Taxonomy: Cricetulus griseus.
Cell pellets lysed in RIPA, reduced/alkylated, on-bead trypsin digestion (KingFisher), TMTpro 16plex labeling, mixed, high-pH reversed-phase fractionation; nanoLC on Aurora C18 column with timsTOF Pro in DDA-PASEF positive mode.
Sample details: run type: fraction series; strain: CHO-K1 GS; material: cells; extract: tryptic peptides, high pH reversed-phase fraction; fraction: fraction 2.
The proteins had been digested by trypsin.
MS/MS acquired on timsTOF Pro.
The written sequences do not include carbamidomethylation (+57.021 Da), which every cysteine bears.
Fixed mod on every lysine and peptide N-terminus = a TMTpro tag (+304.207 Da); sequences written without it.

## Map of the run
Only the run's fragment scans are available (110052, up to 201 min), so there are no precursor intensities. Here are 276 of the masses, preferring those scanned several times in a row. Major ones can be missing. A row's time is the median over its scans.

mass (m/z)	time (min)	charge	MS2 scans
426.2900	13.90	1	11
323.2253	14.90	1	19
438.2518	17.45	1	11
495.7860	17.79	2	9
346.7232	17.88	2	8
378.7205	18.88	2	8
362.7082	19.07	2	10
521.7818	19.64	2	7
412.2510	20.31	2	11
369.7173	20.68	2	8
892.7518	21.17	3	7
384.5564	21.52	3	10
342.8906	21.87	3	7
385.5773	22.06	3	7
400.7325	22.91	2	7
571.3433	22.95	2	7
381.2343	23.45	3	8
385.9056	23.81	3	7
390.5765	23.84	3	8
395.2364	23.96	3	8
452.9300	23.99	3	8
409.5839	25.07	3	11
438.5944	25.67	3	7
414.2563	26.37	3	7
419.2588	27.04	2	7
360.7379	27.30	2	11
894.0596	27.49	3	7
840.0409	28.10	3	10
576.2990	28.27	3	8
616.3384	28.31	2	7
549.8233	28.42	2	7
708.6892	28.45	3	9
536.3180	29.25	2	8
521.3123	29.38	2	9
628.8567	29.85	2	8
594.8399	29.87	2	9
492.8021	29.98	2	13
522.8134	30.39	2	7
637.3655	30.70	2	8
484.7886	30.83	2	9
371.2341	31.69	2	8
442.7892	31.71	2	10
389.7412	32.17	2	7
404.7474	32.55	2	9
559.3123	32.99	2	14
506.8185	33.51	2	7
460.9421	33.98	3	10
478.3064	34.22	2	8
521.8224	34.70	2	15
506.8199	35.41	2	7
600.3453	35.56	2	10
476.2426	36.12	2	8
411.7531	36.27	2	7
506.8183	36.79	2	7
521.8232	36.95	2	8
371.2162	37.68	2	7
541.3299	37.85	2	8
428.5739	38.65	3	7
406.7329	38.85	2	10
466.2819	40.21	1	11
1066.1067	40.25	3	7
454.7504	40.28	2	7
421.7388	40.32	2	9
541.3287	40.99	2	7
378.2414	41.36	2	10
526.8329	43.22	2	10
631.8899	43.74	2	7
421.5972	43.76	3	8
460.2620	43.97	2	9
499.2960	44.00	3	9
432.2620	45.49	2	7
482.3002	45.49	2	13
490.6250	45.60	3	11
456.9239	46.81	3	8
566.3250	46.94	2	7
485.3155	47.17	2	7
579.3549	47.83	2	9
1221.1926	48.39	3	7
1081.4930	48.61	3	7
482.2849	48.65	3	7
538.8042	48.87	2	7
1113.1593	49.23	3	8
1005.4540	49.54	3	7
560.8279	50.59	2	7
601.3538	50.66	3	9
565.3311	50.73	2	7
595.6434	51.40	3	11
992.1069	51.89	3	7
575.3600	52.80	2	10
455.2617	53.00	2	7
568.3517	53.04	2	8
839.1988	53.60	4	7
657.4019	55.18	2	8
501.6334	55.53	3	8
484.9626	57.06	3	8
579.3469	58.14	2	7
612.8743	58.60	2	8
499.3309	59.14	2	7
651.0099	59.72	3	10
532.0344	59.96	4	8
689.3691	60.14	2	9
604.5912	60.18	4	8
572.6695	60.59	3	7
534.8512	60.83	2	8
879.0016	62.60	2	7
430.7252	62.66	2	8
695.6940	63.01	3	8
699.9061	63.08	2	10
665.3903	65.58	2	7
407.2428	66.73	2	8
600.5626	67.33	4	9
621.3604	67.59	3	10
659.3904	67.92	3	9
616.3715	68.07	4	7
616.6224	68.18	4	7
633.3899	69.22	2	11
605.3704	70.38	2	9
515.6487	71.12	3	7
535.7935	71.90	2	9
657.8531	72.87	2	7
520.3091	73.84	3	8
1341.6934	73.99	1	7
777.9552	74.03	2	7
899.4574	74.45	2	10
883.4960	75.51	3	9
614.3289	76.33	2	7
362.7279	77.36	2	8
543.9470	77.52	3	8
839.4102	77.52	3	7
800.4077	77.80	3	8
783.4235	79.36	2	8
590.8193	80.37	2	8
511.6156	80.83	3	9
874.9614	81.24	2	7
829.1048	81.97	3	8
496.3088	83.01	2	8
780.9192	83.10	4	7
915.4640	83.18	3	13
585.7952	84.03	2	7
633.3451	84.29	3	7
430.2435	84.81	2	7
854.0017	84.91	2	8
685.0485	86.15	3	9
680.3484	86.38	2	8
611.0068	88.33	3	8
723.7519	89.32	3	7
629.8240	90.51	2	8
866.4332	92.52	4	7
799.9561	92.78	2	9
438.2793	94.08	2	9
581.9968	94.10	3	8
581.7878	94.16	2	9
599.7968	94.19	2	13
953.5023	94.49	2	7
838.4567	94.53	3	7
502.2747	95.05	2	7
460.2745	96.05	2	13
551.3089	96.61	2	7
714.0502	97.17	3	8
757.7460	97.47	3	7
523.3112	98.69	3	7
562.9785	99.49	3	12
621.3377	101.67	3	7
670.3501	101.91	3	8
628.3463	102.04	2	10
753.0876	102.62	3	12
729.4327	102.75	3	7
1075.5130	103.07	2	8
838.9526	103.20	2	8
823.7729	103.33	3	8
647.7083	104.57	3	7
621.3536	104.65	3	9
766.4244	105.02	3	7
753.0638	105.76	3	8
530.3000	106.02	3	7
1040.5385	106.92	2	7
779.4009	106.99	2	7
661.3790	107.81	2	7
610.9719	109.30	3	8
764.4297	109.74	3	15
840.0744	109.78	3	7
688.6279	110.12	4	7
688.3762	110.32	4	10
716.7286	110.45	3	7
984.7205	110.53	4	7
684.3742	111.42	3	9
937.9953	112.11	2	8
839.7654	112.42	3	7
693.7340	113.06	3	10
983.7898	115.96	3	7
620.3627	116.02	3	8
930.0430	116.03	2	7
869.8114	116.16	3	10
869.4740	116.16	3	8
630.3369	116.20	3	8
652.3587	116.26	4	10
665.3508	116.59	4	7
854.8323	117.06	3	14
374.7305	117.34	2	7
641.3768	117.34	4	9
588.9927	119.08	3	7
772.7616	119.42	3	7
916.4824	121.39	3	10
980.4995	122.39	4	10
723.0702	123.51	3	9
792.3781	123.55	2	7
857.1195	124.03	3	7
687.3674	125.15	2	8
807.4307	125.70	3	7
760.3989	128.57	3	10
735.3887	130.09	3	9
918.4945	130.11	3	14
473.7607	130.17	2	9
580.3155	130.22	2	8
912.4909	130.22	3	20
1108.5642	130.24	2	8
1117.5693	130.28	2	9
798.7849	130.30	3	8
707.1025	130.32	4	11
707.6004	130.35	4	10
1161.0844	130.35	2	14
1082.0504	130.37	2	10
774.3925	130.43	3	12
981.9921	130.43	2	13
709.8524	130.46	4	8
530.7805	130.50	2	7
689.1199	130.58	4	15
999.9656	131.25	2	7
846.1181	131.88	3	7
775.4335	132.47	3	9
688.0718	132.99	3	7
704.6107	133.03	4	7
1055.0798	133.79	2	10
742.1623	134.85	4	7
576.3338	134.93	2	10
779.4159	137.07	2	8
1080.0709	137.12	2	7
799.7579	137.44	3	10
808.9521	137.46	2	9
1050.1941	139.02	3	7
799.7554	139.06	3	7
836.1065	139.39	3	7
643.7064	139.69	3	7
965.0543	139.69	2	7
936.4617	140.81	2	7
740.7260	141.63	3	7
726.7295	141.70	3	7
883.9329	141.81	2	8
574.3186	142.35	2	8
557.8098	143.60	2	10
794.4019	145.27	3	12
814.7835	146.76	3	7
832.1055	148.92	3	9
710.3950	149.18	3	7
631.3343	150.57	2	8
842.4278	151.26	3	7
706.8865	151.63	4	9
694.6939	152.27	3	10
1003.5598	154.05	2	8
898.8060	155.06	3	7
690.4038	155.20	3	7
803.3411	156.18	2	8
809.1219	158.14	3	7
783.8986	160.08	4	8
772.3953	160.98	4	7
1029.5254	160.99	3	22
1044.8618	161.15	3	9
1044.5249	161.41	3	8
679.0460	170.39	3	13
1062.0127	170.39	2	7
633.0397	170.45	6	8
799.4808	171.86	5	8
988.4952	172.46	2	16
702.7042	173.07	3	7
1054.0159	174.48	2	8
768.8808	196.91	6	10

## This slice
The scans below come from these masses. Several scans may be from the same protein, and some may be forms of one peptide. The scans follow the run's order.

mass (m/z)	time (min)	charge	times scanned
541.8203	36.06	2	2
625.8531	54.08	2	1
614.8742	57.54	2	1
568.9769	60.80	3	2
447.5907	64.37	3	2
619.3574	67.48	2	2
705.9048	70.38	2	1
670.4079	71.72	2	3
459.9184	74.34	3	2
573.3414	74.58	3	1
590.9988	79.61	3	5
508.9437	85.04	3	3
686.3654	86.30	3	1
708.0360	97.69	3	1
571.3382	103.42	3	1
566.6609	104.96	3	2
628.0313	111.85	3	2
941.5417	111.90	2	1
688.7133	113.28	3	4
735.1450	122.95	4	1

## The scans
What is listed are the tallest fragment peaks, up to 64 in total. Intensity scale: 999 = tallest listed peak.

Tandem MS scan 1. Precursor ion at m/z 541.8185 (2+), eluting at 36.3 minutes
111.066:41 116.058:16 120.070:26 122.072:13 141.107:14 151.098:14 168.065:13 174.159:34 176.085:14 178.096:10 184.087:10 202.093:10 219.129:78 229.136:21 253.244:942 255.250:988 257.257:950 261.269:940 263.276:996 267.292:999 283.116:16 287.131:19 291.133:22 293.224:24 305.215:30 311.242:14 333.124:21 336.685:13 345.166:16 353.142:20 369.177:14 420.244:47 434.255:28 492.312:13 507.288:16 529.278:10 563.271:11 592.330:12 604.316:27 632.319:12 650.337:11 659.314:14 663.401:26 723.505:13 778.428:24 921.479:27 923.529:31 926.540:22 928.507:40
Fragment matches: no ion series assigned
Hits: unassigned

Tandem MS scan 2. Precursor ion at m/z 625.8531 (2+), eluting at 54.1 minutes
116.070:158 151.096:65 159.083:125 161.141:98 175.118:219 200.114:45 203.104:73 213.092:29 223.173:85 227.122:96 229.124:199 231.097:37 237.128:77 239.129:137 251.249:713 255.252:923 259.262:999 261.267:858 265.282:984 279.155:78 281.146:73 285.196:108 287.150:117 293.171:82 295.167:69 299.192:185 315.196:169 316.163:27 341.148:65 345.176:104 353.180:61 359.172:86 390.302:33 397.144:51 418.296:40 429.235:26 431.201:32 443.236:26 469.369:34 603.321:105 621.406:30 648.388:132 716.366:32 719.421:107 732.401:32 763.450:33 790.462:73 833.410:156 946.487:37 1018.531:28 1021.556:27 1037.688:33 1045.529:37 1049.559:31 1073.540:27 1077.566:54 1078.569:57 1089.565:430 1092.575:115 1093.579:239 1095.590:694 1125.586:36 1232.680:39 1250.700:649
Fragment matches: 175.118 -> y1 +R; 603.321 -> y6; 833.410 -> y8 +TE; 418.296 -> b1 +I; 648.388 -> b3 +TE; 719.421 -> b4 +A; 790.462 -> b5 +A; 316.163 -> y3-17; 443.236 -> y4-18; 390.302 -> a1; 1250.700 -> p
Hits:
1. ITEAAQSAR	probable

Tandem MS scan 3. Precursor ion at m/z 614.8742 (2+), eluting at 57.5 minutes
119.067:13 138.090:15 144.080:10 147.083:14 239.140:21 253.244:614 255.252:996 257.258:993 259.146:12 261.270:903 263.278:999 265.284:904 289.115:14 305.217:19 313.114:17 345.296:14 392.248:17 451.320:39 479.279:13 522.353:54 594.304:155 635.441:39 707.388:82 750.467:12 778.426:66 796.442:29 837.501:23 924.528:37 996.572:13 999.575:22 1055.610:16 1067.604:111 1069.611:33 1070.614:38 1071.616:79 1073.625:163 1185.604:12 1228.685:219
Fragment matches: no ion series assigned
Hits: unassigned

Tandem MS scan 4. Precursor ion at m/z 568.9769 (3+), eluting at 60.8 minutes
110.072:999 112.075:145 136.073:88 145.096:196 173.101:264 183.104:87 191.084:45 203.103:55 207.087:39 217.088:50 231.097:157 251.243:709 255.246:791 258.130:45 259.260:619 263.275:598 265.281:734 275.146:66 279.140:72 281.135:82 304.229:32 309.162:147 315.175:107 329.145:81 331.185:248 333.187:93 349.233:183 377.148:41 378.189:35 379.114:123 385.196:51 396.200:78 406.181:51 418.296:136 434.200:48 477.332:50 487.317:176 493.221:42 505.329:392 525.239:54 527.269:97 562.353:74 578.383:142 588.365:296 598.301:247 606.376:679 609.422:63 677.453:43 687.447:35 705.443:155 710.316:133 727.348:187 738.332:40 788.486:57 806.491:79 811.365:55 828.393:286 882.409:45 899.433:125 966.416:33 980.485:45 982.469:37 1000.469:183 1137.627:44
Fragment matches: 527.269 -> y4; 598.301 -> y5 +A; 727.348 -> y6 +E; 828.393 -> y7 +T; 899.433 -> y8 +A; 1000.469 -> y9 +T; 418.296 -> b1 +L; 505.329 -> b2 +S; 606.376 -> b3 +T; 705.443 -> b4 +V; 806.491 -> b5 +T; 396.200 -> y3-17; 710.316 -> y6-17; 811.365 -> y7-17; 406.181 -> y7-17^2; 882.409 -> y8-17; 982.469 -> y9-18; 487.317 -> b2-18; 588.365 -> b3-18; 788.486 -> b5-18; 477.332 -> a2; 578.383 -> a3; 677.453 -> a4; 203.103 -> TE-28 internal; 231.097 -> TE internal; 110.072 -> H immonium
Hits:
1. LSTVTATEANHTR	confident

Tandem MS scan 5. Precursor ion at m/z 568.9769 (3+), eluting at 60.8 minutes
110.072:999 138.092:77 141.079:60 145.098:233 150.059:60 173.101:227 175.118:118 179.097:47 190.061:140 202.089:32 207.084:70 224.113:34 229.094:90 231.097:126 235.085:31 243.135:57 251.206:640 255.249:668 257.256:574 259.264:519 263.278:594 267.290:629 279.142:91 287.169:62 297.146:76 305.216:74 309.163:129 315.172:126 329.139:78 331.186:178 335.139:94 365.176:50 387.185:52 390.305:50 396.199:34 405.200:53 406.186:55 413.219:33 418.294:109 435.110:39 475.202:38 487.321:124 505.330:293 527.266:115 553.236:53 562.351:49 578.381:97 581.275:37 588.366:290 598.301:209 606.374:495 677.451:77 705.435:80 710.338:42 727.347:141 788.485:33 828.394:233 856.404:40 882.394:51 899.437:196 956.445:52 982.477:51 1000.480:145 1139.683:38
The same precursor as scan 4 and at about the same time. Shared peaks include scan 4's b3, b4, y4, y5, y6, y7, y8 and y9.
Fragment matches: 175.118 -> y1 +R; 413.219 -> y3 +HT; 527.266 -> y4 +N; 598.301 -> y5 +A; 727.347 -> y6 +E; 828.394 -> y7 +T; 899.437 -> y8 +A; 1000.480 -> y9 +T; 418.294 -> b1 +L; 505.330 -> b2 +S; 606.374 -> b3 +T; 705.435 -> b4 +V; 396.199 -> y3-17; 581.275 -> y5-17; 406.186 -> y7-17^2; 882.394 -> y8-17; 982.477 -> y9-18; 487.321 -> b2-18; 588.366 -> b3-18; 788.485 -> b5-18; 390.305 -> a1; 578.381 -> a3; 677.451 -> a4; 110.072 -> H immonium
Hits:
1. LSTVTATEANHTR	confident

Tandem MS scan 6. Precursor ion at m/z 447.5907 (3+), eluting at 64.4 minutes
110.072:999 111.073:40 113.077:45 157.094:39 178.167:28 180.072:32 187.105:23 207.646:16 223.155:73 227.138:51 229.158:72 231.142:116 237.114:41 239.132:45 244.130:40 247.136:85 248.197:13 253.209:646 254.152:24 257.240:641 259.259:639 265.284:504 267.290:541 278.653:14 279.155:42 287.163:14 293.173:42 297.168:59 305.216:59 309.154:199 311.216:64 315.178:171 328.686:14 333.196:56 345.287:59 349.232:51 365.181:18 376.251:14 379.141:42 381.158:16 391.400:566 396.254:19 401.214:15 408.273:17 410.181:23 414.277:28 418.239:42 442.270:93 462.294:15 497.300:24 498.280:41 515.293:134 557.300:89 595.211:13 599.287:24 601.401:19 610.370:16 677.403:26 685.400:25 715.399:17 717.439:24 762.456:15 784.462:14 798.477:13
Fragment matches: 418.239 -> y4; 515.293 -> y5 +P; 685.400 -> y7 +GL; 784.462 -> y8 +V; 442.270 -> b1 +H; 557.300 -> b2 +D; 279.155 -> b2^2; 328.686 -> b3^2 +V; 401.214 -> y4-17; 610.370 -> y6-18; 414.277 -> a1; 244.130 -> GVS internal; 110.072 -> H immonium; 305.216 -> cleaved tag
Hits:
1. HDVGLPGVSR	confident

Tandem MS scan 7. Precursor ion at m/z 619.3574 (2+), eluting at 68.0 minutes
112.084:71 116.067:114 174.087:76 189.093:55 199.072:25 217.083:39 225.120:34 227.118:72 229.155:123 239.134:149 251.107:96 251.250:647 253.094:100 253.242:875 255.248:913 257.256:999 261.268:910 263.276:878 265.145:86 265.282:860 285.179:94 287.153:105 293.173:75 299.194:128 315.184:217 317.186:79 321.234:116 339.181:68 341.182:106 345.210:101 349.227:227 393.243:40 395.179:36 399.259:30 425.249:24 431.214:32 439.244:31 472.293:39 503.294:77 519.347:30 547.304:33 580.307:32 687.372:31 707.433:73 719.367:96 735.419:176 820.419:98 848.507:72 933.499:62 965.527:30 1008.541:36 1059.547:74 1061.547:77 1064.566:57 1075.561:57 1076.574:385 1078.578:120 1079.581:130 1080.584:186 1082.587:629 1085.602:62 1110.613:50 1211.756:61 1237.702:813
Fragment matches: 503.294 -> y4; 719.367 -> y6 +SE; 820.419 -> y7 +T; 519.347 -> b2 +LT; 735.419 -> b4 +SE; 848.507 -> b5 +I; 1237.702 -> p
Hits:
1. LTSEIQSR	probable

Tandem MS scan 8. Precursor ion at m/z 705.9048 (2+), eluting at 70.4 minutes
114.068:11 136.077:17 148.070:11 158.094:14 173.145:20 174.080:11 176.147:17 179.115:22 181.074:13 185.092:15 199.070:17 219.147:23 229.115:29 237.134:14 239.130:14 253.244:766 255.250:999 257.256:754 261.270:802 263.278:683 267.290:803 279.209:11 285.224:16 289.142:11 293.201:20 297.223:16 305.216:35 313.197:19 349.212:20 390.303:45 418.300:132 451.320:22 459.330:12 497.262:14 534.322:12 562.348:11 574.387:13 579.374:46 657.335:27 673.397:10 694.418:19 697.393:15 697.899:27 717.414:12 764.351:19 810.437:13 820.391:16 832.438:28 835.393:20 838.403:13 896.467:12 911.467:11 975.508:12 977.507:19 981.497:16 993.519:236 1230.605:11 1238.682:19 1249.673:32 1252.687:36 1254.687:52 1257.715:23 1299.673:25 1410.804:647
Fragment matches: 451.320 -> y1 +K; 579.374 -> y2 +Q; 896.467 -> y5 +SDD; 993.519 -> y6 +P; 497.262 -> y6^2; 418.300 -> b1 +L; 717.414 -> b4 +PSD; 832.438 -> b5 +D; 562.348 -> y2-17; 975.508 -> y6-18; 390.303 -> a1; 574.387 -> a3; 697.393 -> p-17^2; 1410.804 -> p; 305.216 -> cleaved tag
Hits:
1. LPSDDQK	probable

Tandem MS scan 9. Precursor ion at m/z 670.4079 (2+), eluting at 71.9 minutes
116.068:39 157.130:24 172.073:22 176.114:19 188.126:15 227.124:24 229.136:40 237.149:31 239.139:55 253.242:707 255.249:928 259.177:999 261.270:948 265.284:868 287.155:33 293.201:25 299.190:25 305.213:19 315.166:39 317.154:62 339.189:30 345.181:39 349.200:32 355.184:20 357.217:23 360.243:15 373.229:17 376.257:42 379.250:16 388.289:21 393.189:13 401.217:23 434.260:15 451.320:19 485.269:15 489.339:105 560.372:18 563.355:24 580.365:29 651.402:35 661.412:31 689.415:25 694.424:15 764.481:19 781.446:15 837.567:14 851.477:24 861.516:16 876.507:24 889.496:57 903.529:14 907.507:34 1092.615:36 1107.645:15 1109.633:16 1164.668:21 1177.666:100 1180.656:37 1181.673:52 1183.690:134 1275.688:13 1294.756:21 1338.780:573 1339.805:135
Fragment matches: 451.320 -> y1 +K; 580.365 -> y2 +E; 651.402 -> y3 +A; 851.477 -> y5 +AE; 376.257 -> b1 +A; 489.339 -> b2 +L; 560.372 -> b3 +A; 689.415 -> b4 +E; 889.496 -> b6 +AE; 661.412 -> p-18^2; 1339.805 -> p; 305.213 -> cleaved tag
Hits:
1. ALAEAEK	likely
2. ALAEEAK	unlikely

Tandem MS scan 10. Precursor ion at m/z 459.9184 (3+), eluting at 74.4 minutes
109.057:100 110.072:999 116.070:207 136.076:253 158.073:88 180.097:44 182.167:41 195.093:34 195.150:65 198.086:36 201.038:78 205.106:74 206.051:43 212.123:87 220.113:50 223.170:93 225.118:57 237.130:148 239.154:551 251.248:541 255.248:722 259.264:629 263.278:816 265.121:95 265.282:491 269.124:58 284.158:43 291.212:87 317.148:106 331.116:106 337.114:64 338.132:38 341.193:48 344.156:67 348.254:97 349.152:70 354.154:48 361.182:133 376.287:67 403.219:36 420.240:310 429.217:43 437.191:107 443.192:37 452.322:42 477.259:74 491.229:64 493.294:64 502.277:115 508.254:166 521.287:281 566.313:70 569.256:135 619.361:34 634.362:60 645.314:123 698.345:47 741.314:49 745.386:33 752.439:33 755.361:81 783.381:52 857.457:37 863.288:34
Fragment matches: 361.182 -> y3 +GER; 508.254 -> y4 +F; 645.314 -> y5 +H; 857.457 -> y7 +IV; 420.240 -> b1 +D; 521.287 -> b2 +T; 634.362 -> b3 +I; 344.156 -> y3-17; 491.229 -> y4-17; 493.294 -> a2; 110.072 -> H immonium
Hits:
1. DTIVHFGER	confident

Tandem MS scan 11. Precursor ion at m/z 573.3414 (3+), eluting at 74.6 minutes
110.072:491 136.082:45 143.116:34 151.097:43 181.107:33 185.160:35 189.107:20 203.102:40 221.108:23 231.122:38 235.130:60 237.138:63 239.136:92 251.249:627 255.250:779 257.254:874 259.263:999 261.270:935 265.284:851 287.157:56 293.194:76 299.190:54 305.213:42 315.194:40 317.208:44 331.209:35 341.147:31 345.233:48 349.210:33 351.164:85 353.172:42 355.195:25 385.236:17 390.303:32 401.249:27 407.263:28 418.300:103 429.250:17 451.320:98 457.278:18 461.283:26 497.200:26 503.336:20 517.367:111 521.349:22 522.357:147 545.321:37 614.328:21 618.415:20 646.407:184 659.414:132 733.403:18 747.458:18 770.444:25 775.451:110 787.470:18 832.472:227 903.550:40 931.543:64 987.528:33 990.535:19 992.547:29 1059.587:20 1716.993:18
Fragment matches: 451.320 -> y1 +K; 522.357 -> y2 +A; 659.414 -> y3 +H; 787.470 -> y4 +Q; 418.300 -> b1 +L; 517.367 -> b2 +V; 646.407 -> b3 +E; 775.451 -> b4 +E; 832.472 -> b5 +G; 931.543 -> b6 +V; 770.444 -> y4-17; 390.303 -> a1; 618.415 -> a3; 747.458 -> a4; 903.550 -> a6; 110.072 -> H immonium; 305.213 -> cleaved tag
Hits:
1. LVEEGVQHAK	confident

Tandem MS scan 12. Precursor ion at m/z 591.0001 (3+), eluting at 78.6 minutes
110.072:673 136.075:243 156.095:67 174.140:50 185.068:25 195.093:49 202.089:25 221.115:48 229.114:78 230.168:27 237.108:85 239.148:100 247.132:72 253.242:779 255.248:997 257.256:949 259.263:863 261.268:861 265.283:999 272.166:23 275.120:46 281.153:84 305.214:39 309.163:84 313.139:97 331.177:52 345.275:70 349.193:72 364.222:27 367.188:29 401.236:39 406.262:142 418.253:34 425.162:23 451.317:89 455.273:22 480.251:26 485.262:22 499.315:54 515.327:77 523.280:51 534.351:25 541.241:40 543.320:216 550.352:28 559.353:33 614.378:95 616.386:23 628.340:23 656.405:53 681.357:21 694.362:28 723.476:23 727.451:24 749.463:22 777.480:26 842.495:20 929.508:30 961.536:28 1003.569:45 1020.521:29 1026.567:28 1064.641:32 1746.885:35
Fragment matches: 451.317 -> y1 +K; 614.378 -> y2 +Y; 842.495 -> y4 +DL; 406.262 -> b1 +T; 543.320 -> b2 +H; 272.166 -> b2^2; 656.405 -> b3 +L; 727.451 -> b4 +A; 364.222 -> b4^2; 929.508 -> b6 +SD; 515.327 -> a2; 110.072 -> H immonium; 136.075 -> Y immonium; 305.214 -> cleaved tag
Hits:
1. THLASDDLYK	confident

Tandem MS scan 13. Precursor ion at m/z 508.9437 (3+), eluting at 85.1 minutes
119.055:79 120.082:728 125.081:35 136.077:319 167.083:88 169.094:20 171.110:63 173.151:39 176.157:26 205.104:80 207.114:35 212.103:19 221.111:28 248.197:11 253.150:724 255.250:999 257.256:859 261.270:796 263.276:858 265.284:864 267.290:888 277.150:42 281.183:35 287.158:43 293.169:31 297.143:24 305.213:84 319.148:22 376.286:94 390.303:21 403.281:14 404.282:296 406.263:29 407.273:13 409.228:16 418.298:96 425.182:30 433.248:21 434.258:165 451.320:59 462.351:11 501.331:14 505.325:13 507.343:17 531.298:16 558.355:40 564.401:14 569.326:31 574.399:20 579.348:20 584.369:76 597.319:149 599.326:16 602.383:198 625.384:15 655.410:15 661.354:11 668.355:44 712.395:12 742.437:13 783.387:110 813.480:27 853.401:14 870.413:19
Fragment matches: 451.320 -> y1 +K; 655.410 -> y3 +FG; 742.437 -> y4 +S; 434.258 -> b1 +E; 597.319 -> b2 +Y; 668.355 -> b3 +A; 783.387 -> b4 +D; 870.413 -> b5 +S; 406.263 -> a1; 569.326 -> a2; 120.082 -> F immonium; 136.077 -> Y immonium; 305.213 -> cleaved tag
Hits:
1. EYADSFGK	confident

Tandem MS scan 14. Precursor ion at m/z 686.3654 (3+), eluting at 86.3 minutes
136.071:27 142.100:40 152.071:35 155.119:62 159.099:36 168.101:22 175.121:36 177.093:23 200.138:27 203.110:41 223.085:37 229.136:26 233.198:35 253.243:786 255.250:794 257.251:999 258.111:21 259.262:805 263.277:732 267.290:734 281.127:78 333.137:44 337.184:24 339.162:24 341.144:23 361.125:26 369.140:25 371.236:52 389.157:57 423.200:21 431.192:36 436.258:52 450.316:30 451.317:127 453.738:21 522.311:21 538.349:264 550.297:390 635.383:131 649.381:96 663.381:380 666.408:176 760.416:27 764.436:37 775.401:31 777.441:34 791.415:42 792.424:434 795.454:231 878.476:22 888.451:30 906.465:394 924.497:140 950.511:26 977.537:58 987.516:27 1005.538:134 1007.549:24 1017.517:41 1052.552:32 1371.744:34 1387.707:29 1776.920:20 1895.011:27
Fragment matches: 451.317 -> y1 +K; 538.349 -> y2 +S; 666.408 -> y3 +Q; 795.454 -> y4 +E; 924.497 -> y5 +E; 1052.552 -> y6 +Q; 436.258 -> b1 +M; 550.297 -> b2 +N; 663.381 -> b3 +I; 792.424 -> b4 +E; 906.465 -> b5 +N; 1005.538 -> b6 +V; 649.381 -> y3-17; 777.441 -> y4-18; 453.738 -> y5-18^2; 775.401 -> b4-17; 888.451 -> b5-18; 987.516 -> b6-18; 522.311 -> a2; 635.383 -> a3; 878.476 -> a5; 977.537 -> a6
Hits:
1. MNIENVQEEQSK	confident

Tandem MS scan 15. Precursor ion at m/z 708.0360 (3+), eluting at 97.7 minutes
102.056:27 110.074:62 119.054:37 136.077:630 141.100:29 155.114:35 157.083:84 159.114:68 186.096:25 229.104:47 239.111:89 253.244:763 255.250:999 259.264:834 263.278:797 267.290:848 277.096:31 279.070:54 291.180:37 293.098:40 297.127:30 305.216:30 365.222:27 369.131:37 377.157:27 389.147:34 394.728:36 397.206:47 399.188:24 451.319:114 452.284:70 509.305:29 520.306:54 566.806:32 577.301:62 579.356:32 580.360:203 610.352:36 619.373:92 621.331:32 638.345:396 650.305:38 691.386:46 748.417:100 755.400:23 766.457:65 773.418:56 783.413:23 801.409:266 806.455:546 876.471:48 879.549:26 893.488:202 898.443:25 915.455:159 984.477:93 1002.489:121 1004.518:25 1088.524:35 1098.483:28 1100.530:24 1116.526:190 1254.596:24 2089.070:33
Fragment matches: 451.319 -> y1 +K; 580.360 -> y2 +E; 806.455 -> y4 +PE; 893.488 -> y5 +S; 452.284 -> b1 +F; 509.305 -> b2 +G; 638.345 -> b3 +E; 801.409 -> b4 +Y; 915.455 -> b5 +N; 1002.489 -> b6 +S; 1116.526 -> b7 +N; 691.386 -> y3-18; 394.728 -> y4-18^2; 876.471 -> y5-17; 984.477 -> b6-18; 610.352 -> a3; 773.418 -> a4; 1088.524 -> a7; 102.056 -> E immonium; 136.077 -> Y immonium; 305.216 -> cleaved tag
Hits:
1. FGEYNSNISPEEK	confident
Likely interfering peptide: SQVEQQQLISVEK, charge 3, m/z 708.74; its peaks: 520.306 -> b2; 619.373 -> b3; 748.417 -> b4; 766.457 -> y4; 879.549 -> y5

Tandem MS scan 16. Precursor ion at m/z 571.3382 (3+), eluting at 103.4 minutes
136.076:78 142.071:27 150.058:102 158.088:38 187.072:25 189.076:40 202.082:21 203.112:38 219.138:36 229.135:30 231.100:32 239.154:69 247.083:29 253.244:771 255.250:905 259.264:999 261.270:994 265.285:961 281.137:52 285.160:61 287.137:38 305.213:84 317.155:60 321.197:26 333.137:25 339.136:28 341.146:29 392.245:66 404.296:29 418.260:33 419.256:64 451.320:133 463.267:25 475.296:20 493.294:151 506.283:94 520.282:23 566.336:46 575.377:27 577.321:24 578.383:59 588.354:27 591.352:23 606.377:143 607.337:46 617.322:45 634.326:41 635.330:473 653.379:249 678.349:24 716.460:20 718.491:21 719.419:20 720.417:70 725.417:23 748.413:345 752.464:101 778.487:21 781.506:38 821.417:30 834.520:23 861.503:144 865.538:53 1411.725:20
Fragment matches: 451.320 -> y1 +K; 566.336 -> y2 +D; 653.379 -> y3 +S; 419.256 -> b1 +N; 506.283 -> b2 +S; 635.330 -> b3 +E; 748.413 -> b4 +L; 861.503 -> b5 +L; 617.322 -> b3-18; 607.337 -> a3; 720.417 -> a4; 305.213 -> cleaved tag
Hits:
1. NSELLVVSDK	confident

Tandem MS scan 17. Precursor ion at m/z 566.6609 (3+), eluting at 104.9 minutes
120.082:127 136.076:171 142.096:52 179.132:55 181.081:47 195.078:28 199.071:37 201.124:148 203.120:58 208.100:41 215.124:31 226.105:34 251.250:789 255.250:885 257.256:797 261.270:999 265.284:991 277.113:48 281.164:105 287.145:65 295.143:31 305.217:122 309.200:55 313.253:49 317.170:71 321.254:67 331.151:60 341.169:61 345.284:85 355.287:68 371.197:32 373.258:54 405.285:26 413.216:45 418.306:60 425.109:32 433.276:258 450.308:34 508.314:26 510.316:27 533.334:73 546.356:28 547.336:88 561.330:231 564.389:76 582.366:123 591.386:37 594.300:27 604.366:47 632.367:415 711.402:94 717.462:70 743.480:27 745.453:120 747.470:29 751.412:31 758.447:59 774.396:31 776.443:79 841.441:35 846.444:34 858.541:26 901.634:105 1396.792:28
Fragment matches: 582.366 -> y2 +MK; 711.402 -> y3 +E; 433.276 -> b1 +Q; 561.330 -> b2 +Q; 632.367 -> b3 +A; 745.453 -> b4 +I; 858.541 -> b5 +L; 405.285 -> a1; 533.334 -> a2; 604.366 -> a3; 717.462 -> a4; 305.217 -> cleaved tag
Hits:
1. QQAILEEMK	confident

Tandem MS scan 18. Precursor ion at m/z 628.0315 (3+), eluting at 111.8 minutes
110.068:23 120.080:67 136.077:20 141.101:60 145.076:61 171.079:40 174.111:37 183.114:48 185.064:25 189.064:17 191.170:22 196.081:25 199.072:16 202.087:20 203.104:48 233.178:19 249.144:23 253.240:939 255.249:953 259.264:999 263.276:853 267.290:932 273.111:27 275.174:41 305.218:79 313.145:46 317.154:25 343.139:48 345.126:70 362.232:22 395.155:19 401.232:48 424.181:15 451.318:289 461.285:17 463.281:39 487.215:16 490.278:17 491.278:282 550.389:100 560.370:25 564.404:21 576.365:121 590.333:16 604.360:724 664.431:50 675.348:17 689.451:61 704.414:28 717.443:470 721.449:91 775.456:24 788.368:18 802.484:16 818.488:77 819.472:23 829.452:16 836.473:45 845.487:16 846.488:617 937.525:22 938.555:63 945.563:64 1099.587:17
Fragment matches: 451.318 -> y1 +K; 550.389 -> y2 +V; 664.431 -> y3 +N; 721.449 -> y4 +G; 836.473 -> y5 +D; 937.525 -> y6 +T; 362.232 -> b1 +G; 491.278 -> b2 +E; 604.360 -> b3 +L; 717.443 -> b4 +L; 846.488 -> b5 +E; 945.563 -> b6 +V; 704.414 -> y4-17; 463.281 -> a2; 576.365 -> a3; 689.451 -> a4; 818.488 -> a5
Hits:
1. GELLEVTDGNVK	confident

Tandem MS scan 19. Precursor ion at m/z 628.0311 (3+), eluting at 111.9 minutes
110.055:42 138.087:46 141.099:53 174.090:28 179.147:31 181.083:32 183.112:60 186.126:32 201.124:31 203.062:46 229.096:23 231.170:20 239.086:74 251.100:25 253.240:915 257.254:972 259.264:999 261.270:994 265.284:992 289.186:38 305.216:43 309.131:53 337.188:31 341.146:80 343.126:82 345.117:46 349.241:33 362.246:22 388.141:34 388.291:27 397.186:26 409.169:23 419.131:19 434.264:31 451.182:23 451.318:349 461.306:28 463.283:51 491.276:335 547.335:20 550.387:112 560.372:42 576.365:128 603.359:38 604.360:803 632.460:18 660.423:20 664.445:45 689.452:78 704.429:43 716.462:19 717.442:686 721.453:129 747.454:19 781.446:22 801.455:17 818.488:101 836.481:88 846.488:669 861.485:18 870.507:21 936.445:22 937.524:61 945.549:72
Same precursor as scan 18 and at about the same time. The peaks in common include that scan's b4, b5, b6, y1, y2, y4, y5 and y6.
Fragment matches: 451.318 -> y1 +K; 550.387 -> y2 +V; 721.453 -> y4 +GN; 836.481 -> y5 +D; 937.524 -> y6 +T; 491.276 -> b2 +GE; 604.360 -> b3 +L; 717.442 -> b4 +L; 846.488 -> b5 +E; 945.549 -> b6 +V; 704.429 -> y4-17; 463.283 -> a2; 576.365 -> a3; 689.452 -> a4; 818.488 -> a5; 305.216 -> cleaved tag
Hits:
1. GELLEVTDGNVK	confident

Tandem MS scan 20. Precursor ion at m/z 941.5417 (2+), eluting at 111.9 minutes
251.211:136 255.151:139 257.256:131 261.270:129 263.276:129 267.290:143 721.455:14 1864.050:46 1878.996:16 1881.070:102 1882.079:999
Fragment matches: 721.455 -> y4; 1882.079 -> p
Hits:
1. GELLEVTDGNVK	possible

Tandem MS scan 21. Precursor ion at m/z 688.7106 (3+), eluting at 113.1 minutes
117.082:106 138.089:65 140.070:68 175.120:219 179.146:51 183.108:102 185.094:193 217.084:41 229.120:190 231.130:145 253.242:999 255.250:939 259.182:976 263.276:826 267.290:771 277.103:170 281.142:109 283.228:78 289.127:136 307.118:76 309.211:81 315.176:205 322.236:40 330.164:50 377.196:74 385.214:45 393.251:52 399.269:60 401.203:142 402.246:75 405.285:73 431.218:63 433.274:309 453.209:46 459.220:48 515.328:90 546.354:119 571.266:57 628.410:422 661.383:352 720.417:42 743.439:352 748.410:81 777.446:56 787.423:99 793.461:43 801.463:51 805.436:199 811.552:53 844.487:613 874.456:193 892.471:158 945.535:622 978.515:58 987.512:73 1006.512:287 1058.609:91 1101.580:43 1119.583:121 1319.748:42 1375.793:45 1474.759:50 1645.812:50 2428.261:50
Fragment matches: 175.120 -> y1 +R; 402.246 -> y3 +VQ; 515.328 -> y4 +I; 628.410 -> y5 +L; 743.439 -> y6 +D; 844.487 -> y7 +T; 945.535 -> y8 +T; 1058.609 -> y9 +L; 433.274 -> b1 +Q; 546.354 -> b2 +I; 661.383 -> b3 +D; 748.410 -> b4 +S; 805.436 -> b5 +G; 892.471 -> b6 +S; 1006.512 -> b7 +N; 1119.583 -> b8 +L; 385.214 -> y3-17; 787.423 -> b5-18; 874.456 -> b6-18; 1101.580 -> b8-18; 405.285 -> a1; 720.417 -> a4; 777.446 -> a5; 978.515 -> a7; 330.164 -> TDL internal
Hits:
1. QIDSGSNLTTDLIVQR	confident

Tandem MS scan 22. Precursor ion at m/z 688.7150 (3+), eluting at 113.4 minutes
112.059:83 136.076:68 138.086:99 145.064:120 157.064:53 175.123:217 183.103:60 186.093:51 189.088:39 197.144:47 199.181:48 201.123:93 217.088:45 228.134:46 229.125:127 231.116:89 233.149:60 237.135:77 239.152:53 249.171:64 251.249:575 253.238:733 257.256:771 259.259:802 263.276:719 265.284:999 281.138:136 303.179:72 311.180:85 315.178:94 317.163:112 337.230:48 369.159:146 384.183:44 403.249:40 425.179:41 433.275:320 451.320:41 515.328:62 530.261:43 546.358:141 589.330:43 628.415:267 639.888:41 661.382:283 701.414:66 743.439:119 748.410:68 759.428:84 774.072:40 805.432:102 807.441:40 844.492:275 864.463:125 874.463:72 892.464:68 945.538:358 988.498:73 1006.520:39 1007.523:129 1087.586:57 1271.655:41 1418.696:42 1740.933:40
The same precursor as scan 21 and at about the same time. The peaks in common include that scan's b5, b6, b7, y4, y5, y6, y7 and y8.
Fragment matches: 303.179 -> y2 +QR; 515.328 -> y4 +IV; 628.415 -> y5 +L; 743.439 -> y6 +D; 844.492 -> y7 +T; 945.538 -> y8 +T; 433.275 -> b1 +Q; 546.358 -> b2 +I; 661.382 -> b3 +D; 748.410 -> b4 +S; 805.432 -> b5 +G; 892.464 -> b6 +S; 1006.520 -> b7 +N; 807.441 -> y15-18^2; 874.463 -> b6-18; 988.498 -> b7-18; 1418.696 -> b11-18
Hits:
1. QIDSGSNLTTDLIVQR	confident

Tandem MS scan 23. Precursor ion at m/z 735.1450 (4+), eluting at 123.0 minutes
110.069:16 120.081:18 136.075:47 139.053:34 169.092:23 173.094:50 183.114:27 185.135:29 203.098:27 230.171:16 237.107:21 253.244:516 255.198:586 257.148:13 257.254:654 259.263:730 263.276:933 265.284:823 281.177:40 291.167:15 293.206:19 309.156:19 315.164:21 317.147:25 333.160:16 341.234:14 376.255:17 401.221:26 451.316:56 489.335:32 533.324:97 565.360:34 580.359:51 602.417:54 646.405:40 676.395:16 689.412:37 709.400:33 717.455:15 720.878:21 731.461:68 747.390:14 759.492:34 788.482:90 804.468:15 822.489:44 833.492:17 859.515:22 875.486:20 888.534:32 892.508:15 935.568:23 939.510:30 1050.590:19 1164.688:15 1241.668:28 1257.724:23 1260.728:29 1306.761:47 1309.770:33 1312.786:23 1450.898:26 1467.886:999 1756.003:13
Fragment matches: 451.316 -> y1 +K; 565.360 -> y2 +N; 892.508 -> y5 +AQQ; 376.255 -> b1 +A; 489.335 -> b2 +I; 602.417 -> b3 +L; 731.461 -> b4 +E; 788.482 -> b5 +G; 859.515 -> b6 +A; 1257.724 -> b10; 676.395 -> y3-17; 875.486 -> y5-17
Hits:
1. AILEGAGQNVEAECSVLAQQNK	probable

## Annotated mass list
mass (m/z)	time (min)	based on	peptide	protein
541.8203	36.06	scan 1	not assigned	-
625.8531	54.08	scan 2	ITEAAQSAR	Naa25
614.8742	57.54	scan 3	not assigned	-
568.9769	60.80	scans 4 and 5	LSTVTATEANHTR	Nop14
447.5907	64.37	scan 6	HDVGLPGVSR	Nop14
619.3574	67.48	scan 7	LTSEIQSR	Naa25
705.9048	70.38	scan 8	LPSDDQK	Nop14
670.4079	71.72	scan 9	ALAEAEK (uncertain)	Parp14, if the peptide is right
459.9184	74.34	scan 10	DTIVHFGER	ethanolamine-phosphate cytidylyltransferase (A0A061I3B5)
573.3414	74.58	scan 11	LVEEGVQHAK	Parp14
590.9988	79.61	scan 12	THLASDDLYK	Rpf2
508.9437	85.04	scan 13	EYADSFGK	ethanolamine-phosphate cytidylyltransferase (A0A061I3B5)
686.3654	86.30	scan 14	MNIENVQEEQSK	Nop14
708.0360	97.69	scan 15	FGEYNSNISPEEK	Nop14
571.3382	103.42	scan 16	NSELLVVSDK	Nop14
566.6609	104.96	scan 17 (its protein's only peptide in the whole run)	QQAILEEMK	Bromodomain adjacent to zinc finger domain protein 2A (G3HRN1) (rests on one peptide)
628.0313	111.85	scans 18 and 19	GELLEVTDGNVK	Naa25
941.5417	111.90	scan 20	GELLEVTDGNVK (uncertain)	Naa25, if the peptide is right
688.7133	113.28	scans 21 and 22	QIDSGSNLTTDLIVQR	ethanolamine-phosphate cytidylyltransferase (A0A061I3B5)
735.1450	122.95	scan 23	AILEGAGQNVEAECSVLAQQNK	Parp14

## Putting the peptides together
- Scans 2, 7, 18 and 19: 3 peptides of N-alpha-acetyltransferase 25, NatB auxiliary subunit (Naa25, G3H283). These scans cover residues 224-231, 310-318 and 821-832 of its 972 residues. Scan 20 may belong here too.
- Scans 4, 5, 6, 8, 14, 15 and 16: 6 peptides of NOP14 nucleolar protein (Nop14, A0A8C2LPU1). These scans cover residues 50-59, 88-100, 336-347, 413-419, 650-659 and 678-690 of its 891 residues.
- Scans 10, 13, 21 and 22: 3 peptides of ethanolamine-phosphate cytidylyltransferase (H671_7g18351, A0A061I3B5). These scans cover residues 139-147, 425-432 and 604-619 of its 821 residues.
- Scans 11 and 23: 2 peptides of Poly [ADP-ribose] polymerase (Parp14, A0A9J7FTT6). These scans cover residues 1006-1015 and 1248-1269 of its 1787 residues. Scan 9 may belong here too.